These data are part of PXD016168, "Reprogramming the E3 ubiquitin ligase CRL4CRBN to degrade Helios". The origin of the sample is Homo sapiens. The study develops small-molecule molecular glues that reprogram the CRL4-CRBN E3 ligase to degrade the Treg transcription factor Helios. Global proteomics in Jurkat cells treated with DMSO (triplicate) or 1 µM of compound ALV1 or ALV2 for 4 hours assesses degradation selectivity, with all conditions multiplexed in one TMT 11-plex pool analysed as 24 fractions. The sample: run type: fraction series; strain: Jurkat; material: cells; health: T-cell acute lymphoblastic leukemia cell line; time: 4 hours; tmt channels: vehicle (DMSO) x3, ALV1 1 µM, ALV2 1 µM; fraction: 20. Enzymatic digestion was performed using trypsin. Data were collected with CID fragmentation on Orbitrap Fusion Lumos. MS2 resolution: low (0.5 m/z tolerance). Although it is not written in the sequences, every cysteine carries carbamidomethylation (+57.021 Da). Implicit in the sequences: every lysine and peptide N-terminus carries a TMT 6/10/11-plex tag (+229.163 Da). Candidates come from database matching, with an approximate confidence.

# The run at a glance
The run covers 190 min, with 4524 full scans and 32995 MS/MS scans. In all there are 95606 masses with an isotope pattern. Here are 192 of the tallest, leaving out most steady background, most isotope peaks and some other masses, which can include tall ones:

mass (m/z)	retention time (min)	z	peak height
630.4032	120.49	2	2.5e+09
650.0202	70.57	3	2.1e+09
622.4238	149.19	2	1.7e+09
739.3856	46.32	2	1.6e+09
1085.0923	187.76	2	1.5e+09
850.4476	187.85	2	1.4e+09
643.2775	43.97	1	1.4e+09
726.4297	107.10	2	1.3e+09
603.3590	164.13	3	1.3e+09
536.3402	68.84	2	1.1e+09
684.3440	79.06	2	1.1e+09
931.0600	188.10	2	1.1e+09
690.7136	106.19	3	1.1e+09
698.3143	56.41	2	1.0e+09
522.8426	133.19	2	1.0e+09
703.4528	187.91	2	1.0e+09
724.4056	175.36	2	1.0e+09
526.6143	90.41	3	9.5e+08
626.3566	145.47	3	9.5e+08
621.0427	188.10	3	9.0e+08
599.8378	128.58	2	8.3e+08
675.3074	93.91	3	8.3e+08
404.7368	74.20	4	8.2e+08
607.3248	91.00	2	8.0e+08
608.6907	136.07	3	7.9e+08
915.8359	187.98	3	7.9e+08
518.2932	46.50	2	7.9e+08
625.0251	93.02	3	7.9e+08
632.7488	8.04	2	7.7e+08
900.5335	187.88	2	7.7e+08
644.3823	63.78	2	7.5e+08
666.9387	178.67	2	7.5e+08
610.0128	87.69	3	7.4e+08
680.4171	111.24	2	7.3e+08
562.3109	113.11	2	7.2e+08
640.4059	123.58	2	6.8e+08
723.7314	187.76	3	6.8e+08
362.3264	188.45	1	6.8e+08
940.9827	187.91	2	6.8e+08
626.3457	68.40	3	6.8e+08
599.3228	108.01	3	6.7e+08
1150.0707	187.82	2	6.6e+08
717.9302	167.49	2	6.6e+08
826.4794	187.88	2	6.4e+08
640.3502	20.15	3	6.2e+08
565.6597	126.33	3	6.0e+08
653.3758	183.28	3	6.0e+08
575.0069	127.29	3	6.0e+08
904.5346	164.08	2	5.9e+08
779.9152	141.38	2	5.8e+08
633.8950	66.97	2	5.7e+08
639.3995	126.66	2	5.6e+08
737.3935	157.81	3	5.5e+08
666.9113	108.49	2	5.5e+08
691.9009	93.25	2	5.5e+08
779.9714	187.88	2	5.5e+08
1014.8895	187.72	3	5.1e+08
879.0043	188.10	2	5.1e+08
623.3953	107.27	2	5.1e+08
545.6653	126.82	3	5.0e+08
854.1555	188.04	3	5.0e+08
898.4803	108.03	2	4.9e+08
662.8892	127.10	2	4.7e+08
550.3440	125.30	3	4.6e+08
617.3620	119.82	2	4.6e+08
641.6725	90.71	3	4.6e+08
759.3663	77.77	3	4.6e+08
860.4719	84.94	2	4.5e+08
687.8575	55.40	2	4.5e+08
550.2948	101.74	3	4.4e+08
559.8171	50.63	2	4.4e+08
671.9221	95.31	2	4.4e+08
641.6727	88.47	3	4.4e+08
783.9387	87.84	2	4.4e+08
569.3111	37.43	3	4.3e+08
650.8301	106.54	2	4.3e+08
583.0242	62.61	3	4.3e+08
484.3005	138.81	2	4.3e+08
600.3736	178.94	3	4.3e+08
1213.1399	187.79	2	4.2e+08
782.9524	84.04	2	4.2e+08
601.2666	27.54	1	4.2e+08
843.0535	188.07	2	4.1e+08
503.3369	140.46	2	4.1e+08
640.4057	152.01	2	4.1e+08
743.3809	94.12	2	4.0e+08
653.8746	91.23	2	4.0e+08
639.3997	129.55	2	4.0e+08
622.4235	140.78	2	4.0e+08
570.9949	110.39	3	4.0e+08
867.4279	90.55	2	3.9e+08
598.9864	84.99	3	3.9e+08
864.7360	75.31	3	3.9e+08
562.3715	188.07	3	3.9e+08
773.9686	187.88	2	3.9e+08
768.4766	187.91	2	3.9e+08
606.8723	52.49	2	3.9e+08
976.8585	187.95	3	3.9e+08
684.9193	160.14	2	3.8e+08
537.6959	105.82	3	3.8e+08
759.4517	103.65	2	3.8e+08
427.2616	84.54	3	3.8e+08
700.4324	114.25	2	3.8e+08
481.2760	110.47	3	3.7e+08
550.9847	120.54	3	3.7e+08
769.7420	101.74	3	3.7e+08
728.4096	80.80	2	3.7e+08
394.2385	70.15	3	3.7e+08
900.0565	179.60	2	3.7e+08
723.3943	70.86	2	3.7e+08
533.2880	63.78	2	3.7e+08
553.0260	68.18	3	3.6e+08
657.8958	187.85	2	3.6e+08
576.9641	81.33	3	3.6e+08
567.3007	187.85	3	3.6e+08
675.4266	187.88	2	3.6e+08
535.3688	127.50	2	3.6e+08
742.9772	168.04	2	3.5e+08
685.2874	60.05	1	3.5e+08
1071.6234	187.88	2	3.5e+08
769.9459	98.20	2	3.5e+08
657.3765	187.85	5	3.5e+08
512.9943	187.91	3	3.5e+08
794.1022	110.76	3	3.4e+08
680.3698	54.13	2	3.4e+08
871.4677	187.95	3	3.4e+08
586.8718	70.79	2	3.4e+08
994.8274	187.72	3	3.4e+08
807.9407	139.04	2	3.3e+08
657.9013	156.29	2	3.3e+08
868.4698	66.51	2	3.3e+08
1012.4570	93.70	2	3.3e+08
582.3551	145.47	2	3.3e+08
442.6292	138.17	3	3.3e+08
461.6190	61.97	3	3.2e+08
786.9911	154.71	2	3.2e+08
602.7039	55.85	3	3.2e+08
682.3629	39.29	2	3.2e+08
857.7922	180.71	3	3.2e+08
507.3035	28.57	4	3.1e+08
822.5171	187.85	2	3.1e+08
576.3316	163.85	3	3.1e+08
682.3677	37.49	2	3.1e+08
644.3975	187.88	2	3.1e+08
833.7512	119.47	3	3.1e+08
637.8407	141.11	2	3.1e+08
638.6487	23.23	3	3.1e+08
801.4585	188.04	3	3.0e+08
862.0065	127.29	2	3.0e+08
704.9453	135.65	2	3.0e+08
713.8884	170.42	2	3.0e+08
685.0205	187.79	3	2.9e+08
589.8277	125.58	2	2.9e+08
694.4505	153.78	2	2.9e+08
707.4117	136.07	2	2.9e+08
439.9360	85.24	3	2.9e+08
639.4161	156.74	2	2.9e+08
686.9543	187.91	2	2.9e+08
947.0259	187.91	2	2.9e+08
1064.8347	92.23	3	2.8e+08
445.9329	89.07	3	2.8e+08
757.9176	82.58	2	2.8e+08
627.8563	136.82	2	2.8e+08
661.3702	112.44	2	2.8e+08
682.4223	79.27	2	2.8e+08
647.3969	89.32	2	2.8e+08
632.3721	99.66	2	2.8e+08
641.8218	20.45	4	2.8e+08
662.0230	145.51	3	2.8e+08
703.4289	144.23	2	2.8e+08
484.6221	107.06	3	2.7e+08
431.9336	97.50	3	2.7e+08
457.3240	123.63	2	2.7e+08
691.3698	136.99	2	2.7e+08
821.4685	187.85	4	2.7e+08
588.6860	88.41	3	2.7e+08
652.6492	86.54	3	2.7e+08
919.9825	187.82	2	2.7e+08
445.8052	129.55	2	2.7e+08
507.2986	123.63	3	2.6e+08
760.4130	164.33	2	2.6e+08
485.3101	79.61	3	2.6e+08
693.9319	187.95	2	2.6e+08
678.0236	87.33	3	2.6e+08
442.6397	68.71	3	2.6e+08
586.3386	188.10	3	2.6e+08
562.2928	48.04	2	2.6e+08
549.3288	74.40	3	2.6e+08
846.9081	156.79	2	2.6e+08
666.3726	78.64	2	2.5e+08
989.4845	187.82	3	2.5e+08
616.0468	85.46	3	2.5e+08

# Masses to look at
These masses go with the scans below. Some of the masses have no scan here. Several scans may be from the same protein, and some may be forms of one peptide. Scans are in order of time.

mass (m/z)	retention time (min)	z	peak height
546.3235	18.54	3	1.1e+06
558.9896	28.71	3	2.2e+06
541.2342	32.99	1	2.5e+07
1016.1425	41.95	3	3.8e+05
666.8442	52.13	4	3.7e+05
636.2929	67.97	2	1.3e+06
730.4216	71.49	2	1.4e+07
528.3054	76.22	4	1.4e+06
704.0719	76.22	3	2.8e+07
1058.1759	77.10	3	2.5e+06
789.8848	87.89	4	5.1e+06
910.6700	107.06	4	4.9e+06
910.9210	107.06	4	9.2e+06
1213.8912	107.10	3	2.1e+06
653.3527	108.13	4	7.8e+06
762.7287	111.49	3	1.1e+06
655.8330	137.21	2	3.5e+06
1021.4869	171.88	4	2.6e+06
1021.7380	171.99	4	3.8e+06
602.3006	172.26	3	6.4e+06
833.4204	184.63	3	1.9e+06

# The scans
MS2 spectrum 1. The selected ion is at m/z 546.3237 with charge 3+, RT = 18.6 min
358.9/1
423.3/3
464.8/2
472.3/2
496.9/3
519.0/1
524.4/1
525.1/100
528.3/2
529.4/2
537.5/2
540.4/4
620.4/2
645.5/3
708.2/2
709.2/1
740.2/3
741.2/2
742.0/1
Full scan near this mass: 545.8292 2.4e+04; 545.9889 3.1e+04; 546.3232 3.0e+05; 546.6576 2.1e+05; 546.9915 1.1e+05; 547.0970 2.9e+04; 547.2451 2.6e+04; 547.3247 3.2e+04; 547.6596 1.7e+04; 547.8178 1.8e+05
Peptide call: KEEM[+15.9949]PATK
P(correct): 90%
Peak labels: 645.5 (y4), 423.3 (b3^2), 496.9 (b4^2), 540.4 (prec-18^3)

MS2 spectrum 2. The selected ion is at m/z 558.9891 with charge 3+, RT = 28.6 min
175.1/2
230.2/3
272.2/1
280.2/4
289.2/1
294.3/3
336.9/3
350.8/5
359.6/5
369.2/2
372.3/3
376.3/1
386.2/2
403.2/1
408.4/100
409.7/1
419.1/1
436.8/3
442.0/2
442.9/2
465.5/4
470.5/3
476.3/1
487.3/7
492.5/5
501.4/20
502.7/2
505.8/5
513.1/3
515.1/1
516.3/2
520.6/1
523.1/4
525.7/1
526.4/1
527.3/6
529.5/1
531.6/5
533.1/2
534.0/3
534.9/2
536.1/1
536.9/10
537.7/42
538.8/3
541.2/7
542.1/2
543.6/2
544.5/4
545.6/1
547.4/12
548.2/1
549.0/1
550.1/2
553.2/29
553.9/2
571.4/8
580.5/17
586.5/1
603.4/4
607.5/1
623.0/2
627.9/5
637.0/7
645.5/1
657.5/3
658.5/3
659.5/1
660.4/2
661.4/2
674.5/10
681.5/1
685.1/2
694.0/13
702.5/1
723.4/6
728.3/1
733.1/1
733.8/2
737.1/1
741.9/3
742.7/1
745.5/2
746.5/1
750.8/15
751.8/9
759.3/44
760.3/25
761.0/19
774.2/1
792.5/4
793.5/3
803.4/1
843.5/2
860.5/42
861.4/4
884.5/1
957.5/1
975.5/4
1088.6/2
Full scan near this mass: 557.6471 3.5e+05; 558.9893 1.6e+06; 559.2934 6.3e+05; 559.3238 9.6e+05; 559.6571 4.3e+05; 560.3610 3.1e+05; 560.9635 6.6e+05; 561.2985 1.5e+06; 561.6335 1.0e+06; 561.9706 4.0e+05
Peptide call: KLDGEASINNR
P(correct): 99%
Peak labels: 516.3 (y4), 603.4 (y5), 674.5 (y6), 860.5 (y8), 975.5 (y9), 408.4 (b3^2), 501.4 (b5^2), 536.9 (b6^2), 580.5 (b7^2), 637.0 (b8^2), 694.0 (b9^2), 750.8 (b10^2), 553.2 (prec-18^3), 861.4 (y8 isotope)

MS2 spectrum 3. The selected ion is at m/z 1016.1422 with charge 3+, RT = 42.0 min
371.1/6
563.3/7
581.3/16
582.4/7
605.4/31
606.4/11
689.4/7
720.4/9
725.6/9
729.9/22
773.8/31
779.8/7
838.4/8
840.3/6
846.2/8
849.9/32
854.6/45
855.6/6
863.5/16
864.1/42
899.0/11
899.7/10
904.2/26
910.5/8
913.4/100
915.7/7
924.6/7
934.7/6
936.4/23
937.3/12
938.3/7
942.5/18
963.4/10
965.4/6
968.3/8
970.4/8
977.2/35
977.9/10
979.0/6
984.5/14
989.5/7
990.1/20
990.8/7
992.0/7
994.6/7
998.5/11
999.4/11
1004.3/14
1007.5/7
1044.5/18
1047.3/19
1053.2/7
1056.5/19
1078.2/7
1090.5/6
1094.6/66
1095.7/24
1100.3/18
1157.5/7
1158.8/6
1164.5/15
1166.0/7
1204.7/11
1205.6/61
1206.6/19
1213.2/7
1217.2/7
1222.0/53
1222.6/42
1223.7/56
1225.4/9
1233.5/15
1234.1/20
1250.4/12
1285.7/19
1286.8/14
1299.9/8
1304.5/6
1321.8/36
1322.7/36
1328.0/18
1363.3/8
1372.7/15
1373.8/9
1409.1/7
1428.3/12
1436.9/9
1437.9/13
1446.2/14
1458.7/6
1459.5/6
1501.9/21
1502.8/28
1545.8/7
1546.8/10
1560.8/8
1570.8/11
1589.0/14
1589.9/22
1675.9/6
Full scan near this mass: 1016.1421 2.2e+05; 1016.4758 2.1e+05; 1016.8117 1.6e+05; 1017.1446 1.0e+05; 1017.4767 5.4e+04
Peptide call: YSTPTYTGGQSESHVQSASEDTVTER
P(correct): 99%
Peak labels: 605.4 (y5), 720.4 (y6), 1007.5 (y9), 1094.6 (y10), 1222.6 (y11), 1321.8 (y12), 1458.7 (y13), 729.9 (y13^2), 1545.8 (y14), 773.8 (y14^2), 1053.2 (y20^2), 1328.0 (y25^2), 581.3 (b3), 942.5 (b6), 1285.7 (b10), 1372.7 (b11), 1501.9 (b12), 1589.0 (b13), 863.5 (b14^2), 913.4 (b15^2), 977.2 (b16^2), 1056.5 (b18^2), 1222.0 (b21^2), 1436.9 (b25^2), 989.5 (y9-18), 1204.7 (y11-18), 1205.6 (y11-17), 924.6 (b6-18), 1570.8 (b13-18), 854.6 (b14-18^2), 904.2 (b15-18^2), 1047.3 (b18-18^2), 1363.3 (b24-18^2), 582.4 (b3 isotope), 606.4 (y5 isotope), 1095.7 (y10 isotope), 1206.6 (y11-17 isotope), 1286.8 (b10 isotope), 1322.7 (y12 isotope), 1373.8 (b11 isotope), 1459.5 (y13 isotope)

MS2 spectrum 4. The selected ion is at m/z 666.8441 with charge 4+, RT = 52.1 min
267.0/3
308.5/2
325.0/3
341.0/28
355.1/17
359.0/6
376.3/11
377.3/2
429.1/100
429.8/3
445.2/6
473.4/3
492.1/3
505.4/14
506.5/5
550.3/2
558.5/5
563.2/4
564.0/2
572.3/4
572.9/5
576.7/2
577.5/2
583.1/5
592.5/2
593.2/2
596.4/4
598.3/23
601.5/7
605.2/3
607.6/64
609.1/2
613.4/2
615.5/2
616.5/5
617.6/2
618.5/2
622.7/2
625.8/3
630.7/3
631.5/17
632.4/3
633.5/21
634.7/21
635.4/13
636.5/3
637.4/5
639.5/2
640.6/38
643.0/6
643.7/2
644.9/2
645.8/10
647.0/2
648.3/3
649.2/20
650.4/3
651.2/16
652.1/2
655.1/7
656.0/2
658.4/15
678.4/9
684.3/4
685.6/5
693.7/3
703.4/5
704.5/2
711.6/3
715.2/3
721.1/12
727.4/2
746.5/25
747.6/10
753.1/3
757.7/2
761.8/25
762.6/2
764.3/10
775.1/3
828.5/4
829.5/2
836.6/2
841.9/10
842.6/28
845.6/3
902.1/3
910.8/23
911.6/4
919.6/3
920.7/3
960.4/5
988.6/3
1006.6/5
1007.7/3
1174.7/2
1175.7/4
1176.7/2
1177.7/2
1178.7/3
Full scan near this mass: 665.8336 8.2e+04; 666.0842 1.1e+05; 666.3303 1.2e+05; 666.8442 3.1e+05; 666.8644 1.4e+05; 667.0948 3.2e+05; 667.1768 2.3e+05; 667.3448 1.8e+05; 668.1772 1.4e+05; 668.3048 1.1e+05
Peptide call: LTSGDSESHPEPTDHVLQEK
P(correct): 99%
Peak labels: 376.3 (y1), 505.4 (y2), 633.5 (y3), 746.5 (y4), 845.6 (y5), 761.8 (y11^2), 703.4 (b5), 919.6 (b7), 1006.6 (b8), 841.9 (b14^2), 910.8 (b15^2), 607.6 (b15^3), 640.6 (b16^3), 678.4 (b17^3), 721.1 (b18^3), 377.3 (y1 isotope), 506.5 (y2 isotope), 704.5 (b5 isotope), 747.6 (y4 isotope), 1007.7 (b8 isotope)

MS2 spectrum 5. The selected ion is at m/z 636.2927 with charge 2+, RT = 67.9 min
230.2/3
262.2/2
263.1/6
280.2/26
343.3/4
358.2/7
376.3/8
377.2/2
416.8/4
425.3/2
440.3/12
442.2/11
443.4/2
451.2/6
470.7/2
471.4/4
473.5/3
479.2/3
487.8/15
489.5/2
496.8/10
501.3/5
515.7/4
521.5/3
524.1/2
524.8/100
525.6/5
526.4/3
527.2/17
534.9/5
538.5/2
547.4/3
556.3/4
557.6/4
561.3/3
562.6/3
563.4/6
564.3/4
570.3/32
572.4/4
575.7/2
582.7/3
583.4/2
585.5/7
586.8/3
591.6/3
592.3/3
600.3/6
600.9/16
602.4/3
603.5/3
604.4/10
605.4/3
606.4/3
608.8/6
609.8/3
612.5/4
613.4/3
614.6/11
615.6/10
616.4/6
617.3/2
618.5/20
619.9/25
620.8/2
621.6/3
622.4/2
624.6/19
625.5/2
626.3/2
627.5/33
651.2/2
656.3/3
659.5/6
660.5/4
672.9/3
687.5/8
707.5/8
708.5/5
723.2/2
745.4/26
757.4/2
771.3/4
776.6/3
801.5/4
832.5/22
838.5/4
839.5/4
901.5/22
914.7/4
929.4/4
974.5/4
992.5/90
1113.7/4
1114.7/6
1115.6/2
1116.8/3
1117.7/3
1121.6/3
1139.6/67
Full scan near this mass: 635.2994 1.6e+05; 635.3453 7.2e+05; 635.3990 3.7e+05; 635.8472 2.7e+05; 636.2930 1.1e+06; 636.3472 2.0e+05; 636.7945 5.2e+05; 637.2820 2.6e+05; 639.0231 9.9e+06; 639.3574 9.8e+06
Peptide call: LGTDESCFN
P(correct): 99%
Peak labels: 280.2 (y2), 440.3 (y3), 527.2 (y4), 656.3 (y5), 771.3 (y6), 929.4 (y8), 343.3 (b1), 501.3 (b3), 745.4 (b5), 832.5 (b6), 992.5 (b7), 1139.6 (b8), 262.2 (y2-18), 974.5 (b7-18), 1121.6 (b8-18), 473.5 (a3), 627.5 (prec-18^2)

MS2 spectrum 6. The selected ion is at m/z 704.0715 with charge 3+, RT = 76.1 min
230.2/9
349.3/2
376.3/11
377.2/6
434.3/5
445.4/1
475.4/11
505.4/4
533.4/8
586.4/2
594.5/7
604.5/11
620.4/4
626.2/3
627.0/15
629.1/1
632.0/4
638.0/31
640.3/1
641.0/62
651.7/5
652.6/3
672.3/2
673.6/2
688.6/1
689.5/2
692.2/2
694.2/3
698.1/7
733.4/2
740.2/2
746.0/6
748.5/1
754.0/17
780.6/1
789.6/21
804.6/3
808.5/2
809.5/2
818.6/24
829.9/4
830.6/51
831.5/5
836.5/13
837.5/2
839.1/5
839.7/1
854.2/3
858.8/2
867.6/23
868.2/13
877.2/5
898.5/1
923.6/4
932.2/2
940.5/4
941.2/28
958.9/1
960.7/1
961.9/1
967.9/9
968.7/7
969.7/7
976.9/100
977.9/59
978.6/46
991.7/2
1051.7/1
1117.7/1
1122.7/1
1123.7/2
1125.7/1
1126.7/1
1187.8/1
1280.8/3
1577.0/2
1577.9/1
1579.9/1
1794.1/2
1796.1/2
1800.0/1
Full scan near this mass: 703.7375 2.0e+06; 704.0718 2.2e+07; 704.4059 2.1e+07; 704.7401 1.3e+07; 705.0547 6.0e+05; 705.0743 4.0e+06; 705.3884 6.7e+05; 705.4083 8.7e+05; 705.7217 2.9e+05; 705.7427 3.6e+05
Peptide call: FGVSSESKPEEVK
P(correct): 99%
Peak labels: 376.3 (y1), 475.4 (y2), 604.5 (y3), 830.6 (y5), 1187.8 (y6), 594.5 (y6^2), 638.0 (y7^2), 746.0 (y9^2), 789.6 (y10^2), 839.1 (y11^2), 867.6 (y12^2), 434.3 (b2), 533.4 (b3), 620.4 (b4), 836.5 (b6), 923.6 (b7), 1280.8 (b8), 641.0 (b8^2), 754.0 (b10^2), 818.6 (b11^2), 868.2 (b12^2), 632.0 (b8-18^2), 349.3 (a1), 505.4 (a3), 698.1 (prec-18^3), 831.5 (y5 isotope), 837.5 (b6 isotope)

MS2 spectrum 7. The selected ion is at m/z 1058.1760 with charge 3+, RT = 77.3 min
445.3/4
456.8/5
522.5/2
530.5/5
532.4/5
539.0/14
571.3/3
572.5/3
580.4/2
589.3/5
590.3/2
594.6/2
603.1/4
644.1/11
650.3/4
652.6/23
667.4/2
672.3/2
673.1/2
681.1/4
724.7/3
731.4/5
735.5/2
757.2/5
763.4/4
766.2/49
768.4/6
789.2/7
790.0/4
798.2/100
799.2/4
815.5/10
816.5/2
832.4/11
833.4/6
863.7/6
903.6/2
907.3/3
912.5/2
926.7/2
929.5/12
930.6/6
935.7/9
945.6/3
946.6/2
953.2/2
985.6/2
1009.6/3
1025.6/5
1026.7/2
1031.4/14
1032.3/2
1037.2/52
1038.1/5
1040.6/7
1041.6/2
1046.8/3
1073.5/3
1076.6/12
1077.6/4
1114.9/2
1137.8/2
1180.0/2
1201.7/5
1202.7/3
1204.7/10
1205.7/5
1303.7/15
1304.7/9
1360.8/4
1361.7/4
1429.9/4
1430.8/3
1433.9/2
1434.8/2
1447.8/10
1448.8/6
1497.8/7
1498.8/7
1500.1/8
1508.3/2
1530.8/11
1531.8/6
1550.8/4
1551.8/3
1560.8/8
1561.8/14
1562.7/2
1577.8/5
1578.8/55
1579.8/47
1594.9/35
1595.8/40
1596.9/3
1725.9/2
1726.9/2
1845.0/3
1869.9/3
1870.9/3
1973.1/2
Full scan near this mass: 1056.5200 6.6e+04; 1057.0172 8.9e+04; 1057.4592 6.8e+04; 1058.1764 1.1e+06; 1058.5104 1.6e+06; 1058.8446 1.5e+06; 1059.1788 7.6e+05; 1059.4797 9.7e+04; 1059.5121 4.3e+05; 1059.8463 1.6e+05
Peptide call: SGASGPENFQVGSMPPAQQQITSGQM[+15.9949]HR
P(correct): 99%
Peak labels: 731.4 (y6), 832.4 (y7), 945.6 (y8), 1073.5 (y9), 1201.7 (y10), 1497.8 (y13), 1594.9 (y14), 798.2 (y14^2), 1725.9 (y15), 1869.9 (y17), 935.7 (y17^2), 445.3 (b3), 532.4 (b4), 589.3 (b5), 815.5 (b7), 929.5 (b8), 1076.6 (b9), 539.0 (b9^2), 1204.7 (b10), 1303.7 (b11), 652.6 (b11^2), 1360.8 (b12), 1447.8 (b13), 1578.8 (b14), 1577.8 (y14-17), 912.5 (b8-17), 1429.9 (b13-18), 1560.8 (b14-18), 1561.8 (b14-17), 590.3 (b5 isotope), 816.5 (b7 isotope), 833.4 (y7 isotope), 930.6 (b8 isotope), 946.6 (y8 isotope), 1077.6 (b9 isotope), 1202.7 (y10 isotope), 1205.7 (b10 isotope), 1304.7 (b11 isotope), 1361.7 (b12 isotope), 1448.8 (b13 isotope), 1498.8 (y13 isotope), 1562.7 (b14-17 isotope), 1579.8 (b14 isotope), 1595.8 (y14 isotope), 1726.9 (y15 isotope), 1870.9 (y17 isotope)

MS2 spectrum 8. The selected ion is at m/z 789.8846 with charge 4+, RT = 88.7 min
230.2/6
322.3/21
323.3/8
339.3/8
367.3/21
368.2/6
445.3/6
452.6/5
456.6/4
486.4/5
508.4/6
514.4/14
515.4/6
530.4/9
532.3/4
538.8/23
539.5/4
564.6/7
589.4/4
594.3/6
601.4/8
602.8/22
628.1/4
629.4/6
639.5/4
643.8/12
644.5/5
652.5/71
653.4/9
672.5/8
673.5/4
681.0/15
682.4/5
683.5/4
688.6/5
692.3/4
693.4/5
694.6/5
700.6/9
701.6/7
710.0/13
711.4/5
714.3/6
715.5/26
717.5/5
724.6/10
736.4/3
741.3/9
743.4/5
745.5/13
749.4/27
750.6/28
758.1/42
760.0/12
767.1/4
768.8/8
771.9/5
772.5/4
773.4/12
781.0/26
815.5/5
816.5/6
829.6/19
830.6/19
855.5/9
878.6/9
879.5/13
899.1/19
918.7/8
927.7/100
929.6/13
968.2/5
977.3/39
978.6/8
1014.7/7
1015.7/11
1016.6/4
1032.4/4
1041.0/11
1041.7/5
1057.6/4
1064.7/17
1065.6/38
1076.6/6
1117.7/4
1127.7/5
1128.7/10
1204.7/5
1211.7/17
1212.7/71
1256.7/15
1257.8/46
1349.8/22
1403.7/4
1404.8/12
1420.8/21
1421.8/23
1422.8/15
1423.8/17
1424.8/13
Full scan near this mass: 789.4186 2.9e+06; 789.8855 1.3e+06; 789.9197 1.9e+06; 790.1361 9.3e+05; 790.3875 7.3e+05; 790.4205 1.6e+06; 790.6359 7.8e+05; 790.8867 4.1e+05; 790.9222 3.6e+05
Relative to scan 7, this peptide measures about 16.00 Da lighter. Recurring here: scan 7's b3, b4, b5, b7, b9, b10 and b11^2. Moved by the same mass, divided by the ion's charge: that scan's y6 to 715.5, y7 to 816.5, y9 to 1057.6, y17^2 to 927.7.
Peptide call: SGASGPENFQVGSMPPAQQQITSGQMHR
P(correct): 99%
Peak labels: 715.5 (y6), 816.5 (y7), 1057.6 (y9), 855.5 (y15^2), 899.1 (y16^2), 927.7 (y17^2), 977.3 (y18^2), 1041.0 (y19^2), 1420.8 (y27^2), 445.3 (b3), 532.3 (b4), 589.4 (b5), 815.5 (b7), 1076.6 (b9), 1204.7 (b10), 652.5 (b11^2), 681.0 (b12^2), 918.7 (y17-18^2), 514.4 (b4-18), 829.6 (b15-18^2), 1212.7 (b22-18^2), 781.0 (b14-18^2 or y14-18^2), 929.6 (y8 or b8), 515.4 (b4-18 isotope)

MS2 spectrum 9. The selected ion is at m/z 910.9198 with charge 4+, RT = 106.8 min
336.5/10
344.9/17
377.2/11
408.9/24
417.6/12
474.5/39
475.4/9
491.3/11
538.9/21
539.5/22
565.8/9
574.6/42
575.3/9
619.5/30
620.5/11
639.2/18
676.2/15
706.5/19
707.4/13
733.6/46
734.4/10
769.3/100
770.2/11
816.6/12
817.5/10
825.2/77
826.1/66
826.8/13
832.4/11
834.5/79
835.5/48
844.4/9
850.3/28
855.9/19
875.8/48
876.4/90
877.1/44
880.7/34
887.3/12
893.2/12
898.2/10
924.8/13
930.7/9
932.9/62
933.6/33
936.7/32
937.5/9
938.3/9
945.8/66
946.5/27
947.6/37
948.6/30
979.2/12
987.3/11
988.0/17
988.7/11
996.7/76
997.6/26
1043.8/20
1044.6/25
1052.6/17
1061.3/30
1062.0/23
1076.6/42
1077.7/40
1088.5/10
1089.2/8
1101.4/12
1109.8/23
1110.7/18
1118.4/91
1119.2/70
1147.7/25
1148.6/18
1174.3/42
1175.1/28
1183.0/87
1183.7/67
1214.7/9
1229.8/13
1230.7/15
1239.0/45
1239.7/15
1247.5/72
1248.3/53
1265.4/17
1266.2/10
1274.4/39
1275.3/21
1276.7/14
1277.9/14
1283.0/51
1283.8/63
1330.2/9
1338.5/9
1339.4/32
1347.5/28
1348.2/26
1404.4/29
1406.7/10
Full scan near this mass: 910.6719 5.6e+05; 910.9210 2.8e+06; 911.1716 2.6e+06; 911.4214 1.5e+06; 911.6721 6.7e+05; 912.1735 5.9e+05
Peptide call: FNQSQLEAEENEQITIADN[+0.9840]HYCSSGQGQGR
P(correct): 45%
Next best: FNQSQLEAEENEQITIADNHYCSSGQGQ[+0.9840]GR (25%); FNQSQLEAEENEQITIADNHYCSSGQ[+0.9840]GQGR (20%)
Positional isomers that this scan does not fully resolve.
Peak labels (best match): 876.4 (y16^2), 932.9 (y17^2), 1061.3 (y19^2), 1118.4 (y20^2), 1183.0 (y21^2), 1247.5 (y22^2), 1283.0 (y23^2), 855.9 (y23^3), 1347.5 (y24^2), 1404.4 (y25^2), 377.2 (b1), 491.3 (b2), 619.5 (b3), 706.5 (b4), 834.5 (b5), 947.6 (b6), 1076.6 (b7), 1147.7 (b8), 1276.7 (b9), 936.7 (y25^3 or y9), 1052.6 (b16^2 or y19-18^2), 620.5 (b3 isotope), 835.5 (b5 isotope), 1148.6 (b8 isotope)

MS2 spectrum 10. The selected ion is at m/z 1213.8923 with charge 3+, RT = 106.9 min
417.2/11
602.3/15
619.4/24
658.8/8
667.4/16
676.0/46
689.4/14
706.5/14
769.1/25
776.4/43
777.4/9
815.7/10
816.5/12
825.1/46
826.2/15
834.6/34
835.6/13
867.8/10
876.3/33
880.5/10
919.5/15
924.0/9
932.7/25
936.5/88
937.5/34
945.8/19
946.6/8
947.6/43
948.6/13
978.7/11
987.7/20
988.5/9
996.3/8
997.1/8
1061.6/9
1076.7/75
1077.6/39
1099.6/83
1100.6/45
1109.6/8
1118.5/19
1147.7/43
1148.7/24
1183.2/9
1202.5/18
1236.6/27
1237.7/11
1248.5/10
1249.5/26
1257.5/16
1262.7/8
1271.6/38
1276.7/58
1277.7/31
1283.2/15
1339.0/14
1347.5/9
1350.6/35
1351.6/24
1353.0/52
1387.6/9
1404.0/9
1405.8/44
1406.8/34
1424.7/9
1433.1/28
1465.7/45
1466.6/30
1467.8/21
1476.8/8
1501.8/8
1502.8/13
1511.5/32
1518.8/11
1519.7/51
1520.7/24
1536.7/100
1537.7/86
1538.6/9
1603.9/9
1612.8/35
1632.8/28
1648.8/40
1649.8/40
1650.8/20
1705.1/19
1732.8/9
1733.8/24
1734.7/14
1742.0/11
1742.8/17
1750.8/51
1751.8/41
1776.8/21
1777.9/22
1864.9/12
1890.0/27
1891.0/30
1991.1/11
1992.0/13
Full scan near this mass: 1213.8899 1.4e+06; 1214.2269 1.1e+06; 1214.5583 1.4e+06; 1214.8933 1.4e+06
Peptide call: FNQSQLEAEENEQITIADNHYCSSGQGQGR
P(correct): 99%
Peak labels: 417.2 (y4), 602.3 (y6), 689.4 (y7), 776.4 (y8), 936.5 (y9), 1099.6 (y10), 1236.6 (y11), 1350.6 (y12), 676.0 (y12^2), 1465.7 (y13), 1536.7 (y14), 769.1 (y14^2), 1750.8 (y16), 876.3 (y16^2), 932.7 (y17^2), 1118.5 (y20^2), 1347.5 (y24^2), 1404.0 (y25^2), 1511.5 (y27^2), 619.4 (b3), 706.5 (b4), 834.6 (b5), 947.6 (b6), 1076.7 (b7), 1147.7 (b8), 1276.7 (b9), 1405.8 (b10), 1648.8 (b12), 1776.8 (b13), 1890.0 (b14), 1991.1 (b15), 1202.5 (b19^2), 1271.6 (b20^2), 1353.0 (b21^2), 1433.1 (b22^2), 1705.1 (b28^2), 919.5 (y9-17), 1501.8 (b11-18), 816.5 (b5-18 or y15-18^2), 825.1 (b12^2 or y15^2), 996.3 (b15^2 or y18^2), 1519.7 (b11 or b24^2), 1733.8 (y16-17 or b29^2), 777.4 (y8 isotope), 835.6 (b5 isotope), 937.5 (y9 isotope), 948.6 (b6 isotope), 1077.6 (b7 isotope), 1100.6 (y10 isotope), 1148.7 (b8 isotope), 1237.7 (y11 isotope), 1277.7 (b9 isotope), 1351.6 (y12 isotope), 1406.8 (b10 isotope), 1466.6 (y13 isotope), 1537.7 (y14 isotope), 1751.8 (y16 isotope), 1777.9 (b13 isotope), 1891.0 (b14 isotope)

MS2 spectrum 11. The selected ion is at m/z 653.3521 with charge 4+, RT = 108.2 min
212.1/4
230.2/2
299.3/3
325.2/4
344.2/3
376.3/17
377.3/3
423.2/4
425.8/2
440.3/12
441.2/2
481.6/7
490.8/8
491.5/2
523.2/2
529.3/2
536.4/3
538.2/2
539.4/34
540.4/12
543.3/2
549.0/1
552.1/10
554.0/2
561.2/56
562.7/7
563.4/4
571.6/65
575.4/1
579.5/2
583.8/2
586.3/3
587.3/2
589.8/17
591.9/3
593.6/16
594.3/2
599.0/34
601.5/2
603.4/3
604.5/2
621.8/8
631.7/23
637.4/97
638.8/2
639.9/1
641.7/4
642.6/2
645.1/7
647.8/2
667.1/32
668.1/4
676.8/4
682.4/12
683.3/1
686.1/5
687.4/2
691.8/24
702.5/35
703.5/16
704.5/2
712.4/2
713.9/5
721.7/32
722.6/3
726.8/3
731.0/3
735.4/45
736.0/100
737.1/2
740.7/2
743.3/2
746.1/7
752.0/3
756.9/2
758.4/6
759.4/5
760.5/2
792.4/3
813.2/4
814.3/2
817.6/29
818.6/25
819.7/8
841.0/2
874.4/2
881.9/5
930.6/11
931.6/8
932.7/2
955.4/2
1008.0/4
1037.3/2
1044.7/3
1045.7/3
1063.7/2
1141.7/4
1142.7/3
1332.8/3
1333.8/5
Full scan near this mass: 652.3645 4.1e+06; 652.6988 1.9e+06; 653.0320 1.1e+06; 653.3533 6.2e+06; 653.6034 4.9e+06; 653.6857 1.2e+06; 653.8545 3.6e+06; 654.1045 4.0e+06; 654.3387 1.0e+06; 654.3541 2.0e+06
Peptide call: NPRPVTYQFHPNLDYYK
P(correct): 99%
Peak labels: 376.3 (y1), 539.4 (y2), 702.5 (y3), 817.6 (y4), 930.6 (y5), 1044.7 (y6), 1141.7 (y7), 571.6 (y7^2), 344.2 (b1), 299.3 (b3^2), 593.6 (b8^2), 1332.8 (b9), 667.1 (b9^2), 735.4 (b10^2), 561.2 (b12^3), 599.0 (b13^3), 637.4 (b14^3), 691.8 (b15^3), 579.5 (b3-18), 377.3 (y1 isotope), 540.4 (y2 isotope), 703.5 (y3 isotope), 931.6 (y5 isotope), 1142.7 (y7 isotope)

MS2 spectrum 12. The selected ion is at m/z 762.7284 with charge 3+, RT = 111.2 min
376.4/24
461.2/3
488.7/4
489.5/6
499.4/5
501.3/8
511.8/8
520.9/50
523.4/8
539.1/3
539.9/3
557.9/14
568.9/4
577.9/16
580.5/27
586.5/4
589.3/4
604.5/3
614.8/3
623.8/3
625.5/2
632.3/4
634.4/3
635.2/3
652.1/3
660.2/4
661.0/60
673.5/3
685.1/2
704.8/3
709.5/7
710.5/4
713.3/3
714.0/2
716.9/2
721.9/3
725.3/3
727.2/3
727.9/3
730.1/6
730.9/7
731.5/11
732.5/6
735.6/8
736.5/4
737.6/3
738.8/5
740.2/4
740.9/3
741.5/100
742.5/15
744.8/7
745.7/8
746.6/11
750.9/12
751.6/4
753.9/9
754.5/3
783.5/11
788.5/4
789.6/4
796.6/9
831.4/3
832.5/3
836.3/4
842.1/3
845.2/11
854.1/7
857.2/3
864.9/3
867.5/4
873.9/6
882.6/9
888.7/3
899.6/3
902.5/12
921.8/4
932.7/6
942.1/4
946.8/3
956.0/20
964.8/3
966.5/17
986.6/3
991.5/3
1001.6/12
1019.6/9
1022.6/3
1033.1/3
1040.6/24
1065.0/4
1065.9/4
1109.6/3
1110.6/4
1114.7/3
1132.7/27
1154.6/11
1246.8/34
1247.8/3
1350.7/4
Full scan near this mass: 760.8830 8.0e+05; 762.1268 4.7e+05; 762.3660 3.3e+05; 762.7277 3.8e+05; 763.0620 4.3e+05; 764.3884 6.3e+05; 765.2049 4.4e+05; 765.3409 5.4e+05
Peptide call: IGVSSDSGSINPM[+15.9949]SEGFK
P(correct): 99%
Peak labels: 376.4 (y1), 523.4 (y2), 580.5 (y3), 709.5 (y4), 796.6 (y5), 1040.6 (y7), 520.9 (y7^2), 1154.6 (y8), 577.9 (y8^2), 634.4 (y9^2), 499.4 (b3), 586.5 (b4), 673.5 (b5), 788.5 (b6), 1019.6 (b9), 1132.7 (b10), 1246.8 (b11), 882.6 (b16^2), 956.0 (b17^2), 1022.6 (y7-18), 1001.6 (b9-18), 557.9 (b10-18^2), 845.2 (b15-18^2), 710.5 (y4 isotope), 1247.8 (b11 isotope)

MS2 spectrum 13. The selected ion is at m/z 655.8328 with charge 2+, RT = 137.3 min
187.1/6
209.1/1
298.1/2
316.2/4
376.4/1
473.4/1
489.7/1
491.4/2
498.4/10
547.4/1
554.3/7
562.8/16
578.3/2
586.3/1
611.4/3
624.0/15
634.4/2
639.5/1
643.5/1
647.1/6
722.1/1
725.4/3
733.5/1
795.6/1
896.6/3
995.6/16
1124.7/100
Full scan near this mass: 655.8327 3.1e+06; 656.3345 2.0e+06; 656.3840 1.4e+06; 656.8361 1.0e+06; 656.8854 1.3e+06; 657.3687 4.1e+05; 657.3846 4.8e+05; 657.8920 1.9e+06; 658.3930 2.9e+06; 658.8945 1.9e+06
Peptide call: GGFSFGNVEPA
P(correct): 99%
Peak labels: 187.1 (y2), 316.2 (y3), 578.3 (b4), 725.4 (b5), 896.6 (b7), 995.6 (b8), 1124.7 (b9), 298.1 (y3-18), 647.1 (prec-18^2)

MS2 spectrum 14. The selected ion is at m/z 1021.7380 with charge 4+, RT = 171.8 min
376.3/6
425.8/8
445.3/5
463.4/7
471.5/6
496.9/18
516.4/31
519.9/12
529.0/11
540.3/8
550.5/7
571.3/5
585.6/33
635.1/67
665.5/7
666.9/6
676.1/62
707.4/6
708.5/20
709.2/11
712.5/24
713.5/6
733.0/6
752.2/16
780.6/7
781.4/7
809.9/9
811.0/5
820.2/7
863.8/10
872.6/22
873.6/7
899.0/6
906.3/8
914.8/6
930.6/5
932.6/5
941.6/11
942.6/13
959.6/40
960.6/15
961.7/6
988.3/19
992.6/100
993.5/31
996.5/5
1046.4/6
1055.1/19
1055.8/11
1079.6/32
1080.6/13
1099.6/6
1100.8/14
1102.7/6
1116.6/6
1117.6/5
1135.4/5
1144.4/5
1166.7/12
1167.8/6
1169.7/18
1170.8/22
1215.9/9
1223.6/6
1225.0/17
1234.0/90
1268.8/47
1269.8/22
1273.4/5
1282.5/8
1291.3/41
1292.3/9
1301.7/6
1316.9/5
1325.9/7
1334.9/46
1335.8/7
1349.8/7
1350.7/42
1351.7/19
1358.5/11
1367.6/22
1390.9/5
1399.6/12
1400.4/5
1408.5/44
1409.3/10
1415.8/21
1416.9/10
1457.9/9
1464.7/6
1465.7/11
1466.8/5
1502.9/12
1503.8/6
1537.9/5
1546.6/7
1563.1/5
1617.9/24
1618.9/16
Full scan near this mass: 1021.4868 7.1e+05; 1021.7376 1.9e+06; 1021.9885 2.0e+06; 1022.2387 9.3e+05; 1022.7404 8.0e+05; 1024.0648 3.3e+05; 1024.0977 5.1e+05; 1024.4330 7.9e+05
Peptide call: SQAPVCSPLVFSDPLM[+15.9949]GPASASSSNPSSSPDDDSSK at M+1
P(correct): 95%
Peak labels: 376.3 (y1), 463.4 (y2), 550.5 (y3), 665.5 (y4), 780.6 (y5), 992.6 (y7), 496.9 (y7^2), 1079.6 (y8), 1166.7 (y9), 1350.7 (y11), 676.1 (y11^2), 1464.7 (y12), 733.0 (y12^2), 863.8 (y15^2), 899.0 (y16^2), 1055.1 (y20^2), 1234.0 (y23^2), 1291.3 (y24^2), 1334.9 (y25^2), 1408.5 (y26^2), 1457.9 (y27^2), 445.3 (b2), 516.4 (b3), 712.5 (b5), 872.6 (b6), 959.6 (b7), 529.0 (b8^2), 1169.7 (b9), 585.6 (b9^2), 1268.8 (b10), 635.1 (b10^2), 1415.8 (b11), 708.5 (b11^2), 1502.9 (b12), 752.2 (b12^2), 1617.9 (b13), 988.3 (b16^2), 1100.8 (b19^2), 1367.6 (b25^2), 941.6 (b7-18), 1170.8 (b21-18^2), 1358.5 (b25-18^2), 942.6 (y17^2 or b7-17), 713.5 (b5 isotope), 873.6 (b6 isotope), 960.6 (b7 isotope), 993.5 (y7 isotope), 1080.6 (y8 isotope), 1167.8 (y9 isotope), 1269.8 (b10 isotope), 1351.7 (y11 isotope), 1416.9 (b11 isotope), 1503.8 (b12 isotope), 1618.9 (b13 isotope)

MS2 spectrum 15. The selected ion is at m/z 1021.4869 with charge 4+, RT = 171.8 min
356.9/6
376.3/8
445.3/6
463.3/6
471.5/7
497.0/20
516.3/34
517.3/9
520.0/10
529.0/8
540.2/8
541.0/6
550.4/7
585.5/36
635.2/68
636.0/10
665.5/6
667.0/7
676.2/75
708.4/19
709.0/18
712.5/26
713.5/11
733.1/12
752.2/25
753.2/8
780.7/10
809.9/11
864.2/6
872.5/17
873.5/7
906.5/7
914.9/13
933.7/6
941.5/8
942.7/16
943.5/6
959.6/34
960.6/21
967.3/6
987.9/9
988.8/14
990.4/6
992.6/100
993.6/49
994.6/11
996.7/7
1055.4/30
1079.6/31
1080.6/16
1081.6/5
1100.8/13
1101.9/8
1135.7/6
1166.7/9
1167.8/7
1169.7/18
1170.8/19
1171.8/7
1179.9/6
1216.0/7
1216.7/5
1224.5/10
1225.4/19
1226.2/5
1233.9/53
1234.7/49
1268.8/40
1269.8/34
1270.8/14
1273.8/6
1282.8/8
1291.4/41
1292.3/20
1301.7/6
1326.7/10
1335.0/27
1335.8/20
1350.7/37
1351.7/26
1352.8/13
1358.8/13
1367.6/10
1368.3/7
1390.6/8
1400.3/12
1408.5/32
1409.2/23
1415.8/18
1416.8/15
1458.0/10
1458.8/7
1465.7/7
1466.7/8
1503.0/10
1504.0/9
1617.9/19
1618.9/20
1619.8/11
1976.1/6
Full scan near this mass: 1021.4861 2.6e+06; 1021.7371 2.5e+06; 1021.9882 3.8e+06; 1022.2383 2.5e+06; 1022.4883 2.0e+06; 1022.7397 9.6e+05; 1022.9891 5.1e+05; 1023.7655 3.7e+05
Peptide call: SQAPVCSPLVFSDPLM[+15.9949]GPASASSSNPSSSPDDDSSK
P(correct): 99%
Peak labels: 376.3 (y1), 463.3 (y2), 550.4 (y3), 665.5 (y4), 992.6 (y7), 497.0 (y7^2), 1079.6 (y8), 1166.7 (y9), 1350.7 (y11), 676.2 (y11^2), 733.1 (y12^2), 942.7 (y17^2), 1055.4 (y20^2), 1233.9 (y23^2), 1291.4 (y24^2), 1335.0 (y25^2), 1408.5 (y26^2), 1458.0 (y27^2), 516.3 (b3), 712.5 (b5), 872.5 (b6), 959.6 (b7), 1169.7 (b9), 1268.8 (b10), 635.2 (b10^2), 1415.8 (b11), 752.2 (b12^2), 1617.9 (b13), 1100.8 (b19^2), 1179.9 (b21^2), 1367.6 (b25^2), 1503.0 (b28^2), 941.5 (b7-18), 1170.8 (b21-18^2), 585.5 (a4 or b9^2), 517.3 (b3 isotope), 713.5 (b5 isotope), 873.5 (b6 isotope), 960.6 (b7 isotope), 993.6 (y7 isotope), 1080.6 (y8 isotope), 1167.8 (y9 isotope), 1269.8 (b10 isotope), 1351.7 (y11 isotope), 1416.8 (b11 isotope), 1618.9 (b13 isotope)

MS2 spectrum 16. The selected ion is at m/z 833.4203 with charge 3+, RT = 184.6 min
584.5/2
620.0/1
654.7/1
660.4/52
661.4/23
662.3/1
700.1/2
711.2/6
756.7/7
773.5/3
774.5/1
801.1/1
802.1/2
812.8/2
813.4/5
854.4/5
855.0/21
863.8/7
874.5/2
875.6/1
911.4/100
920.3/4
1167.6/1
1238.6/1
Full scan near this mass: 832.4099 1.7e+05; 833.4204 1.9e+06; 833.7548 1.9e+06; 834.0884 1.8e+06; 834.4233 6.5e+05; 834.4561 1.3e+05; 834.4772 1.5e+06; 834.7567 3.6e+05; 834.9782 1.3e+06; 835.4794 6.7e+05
Peptide call: ESTEDYNVACILTLPPYQR
P(correct): 90%
Peak labels: 660.4 (y5), 773.5 (y6), 874.5 (y7), 1167.6 (b8), 1238.6 (b9), 700.1 (b10^2), 756.7 (b11^2), 812.8 (b12^2), 661.4 (y5 isotope), 774.5 (y6 isotope), 875.6 (y7 isotope)

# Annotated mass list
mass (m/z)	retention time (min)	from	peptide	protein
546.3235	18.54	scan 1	KEEM[+15.9949]PATK	NUP153
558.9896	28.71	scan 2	KLDGEASINNR	AHSA1
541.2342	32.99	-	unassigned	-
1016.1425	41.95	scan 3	YSTPTYTGGQSESHVQSASEDTVTER	TRMT1L
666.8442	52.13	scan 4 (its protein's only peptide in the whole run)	LTSGDSESHPEPTDHVLQEK	TEP1 (rests on one peptide)
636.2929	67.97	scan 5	LGTDESCFN	ANXA7
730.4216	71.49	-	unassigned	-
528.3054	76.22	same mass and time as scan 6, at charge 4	FGVSSESKPEEVK	NUP153
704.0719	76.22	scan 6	FGVSSESKPEEVK	NUP153
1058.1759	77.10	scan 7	SGASGPENFQVGSMPPAQQQITSGQM[+15.9949]HR	TLN1
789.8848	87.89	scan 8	SGASGPENFQVGSMPPAQQQITSGQMHR	TLN1
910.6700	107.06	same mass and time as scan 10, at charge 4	FNQSQLEAEENEQITIADNHYCSSGQGQGR	TBC1D5
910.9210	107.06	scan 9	FNQSQLEAEENEQITIADN[+0.9840]HYCSSGQGQGR (site uncertain)	TBC1D5
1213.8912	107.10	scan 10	FNQSQLEAEENEQITIADNHYCSSGQGQGR	TBC1D5
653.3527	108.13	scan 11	NPRPVTYQFHPNLDYYK	TBC1D5
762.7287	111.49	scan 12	IGVSSDSGSINPM[+15.9949]SEGFK	NUP153
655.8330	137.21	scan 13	GGFSFGNVEPA	NUP153
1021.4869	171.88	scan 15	SQAPVCSPLVFSDPLM[+15.9949]GPASASSSNPSSSPDDDSSK	TBC1D5
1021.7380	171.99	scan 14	SQAPVCSPLVFSDPLM[+15.9949]GPASASSSNPSSSPDDDSSK at M+1	TBC1D5
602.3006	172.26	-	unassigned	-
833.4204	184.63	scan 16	ESTEDYNVACILTLPPYQR	KAT5

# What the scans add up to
- Scans 1, 6, 12 and 13: 4 peptides of Nuclear pore complex protein Nup153 (NUP153, P49790). These scans cover residues 934-951, 961-973 and 1072-1090 of its 1475 residues.
- Scans 9, 10, 11, 14 and 15: 3 peptides of TBC1 domain family member 5 (TBC1D5, Q92609). These scans cover residues 417-433, 655-684 and 748-783 of its 795 residues.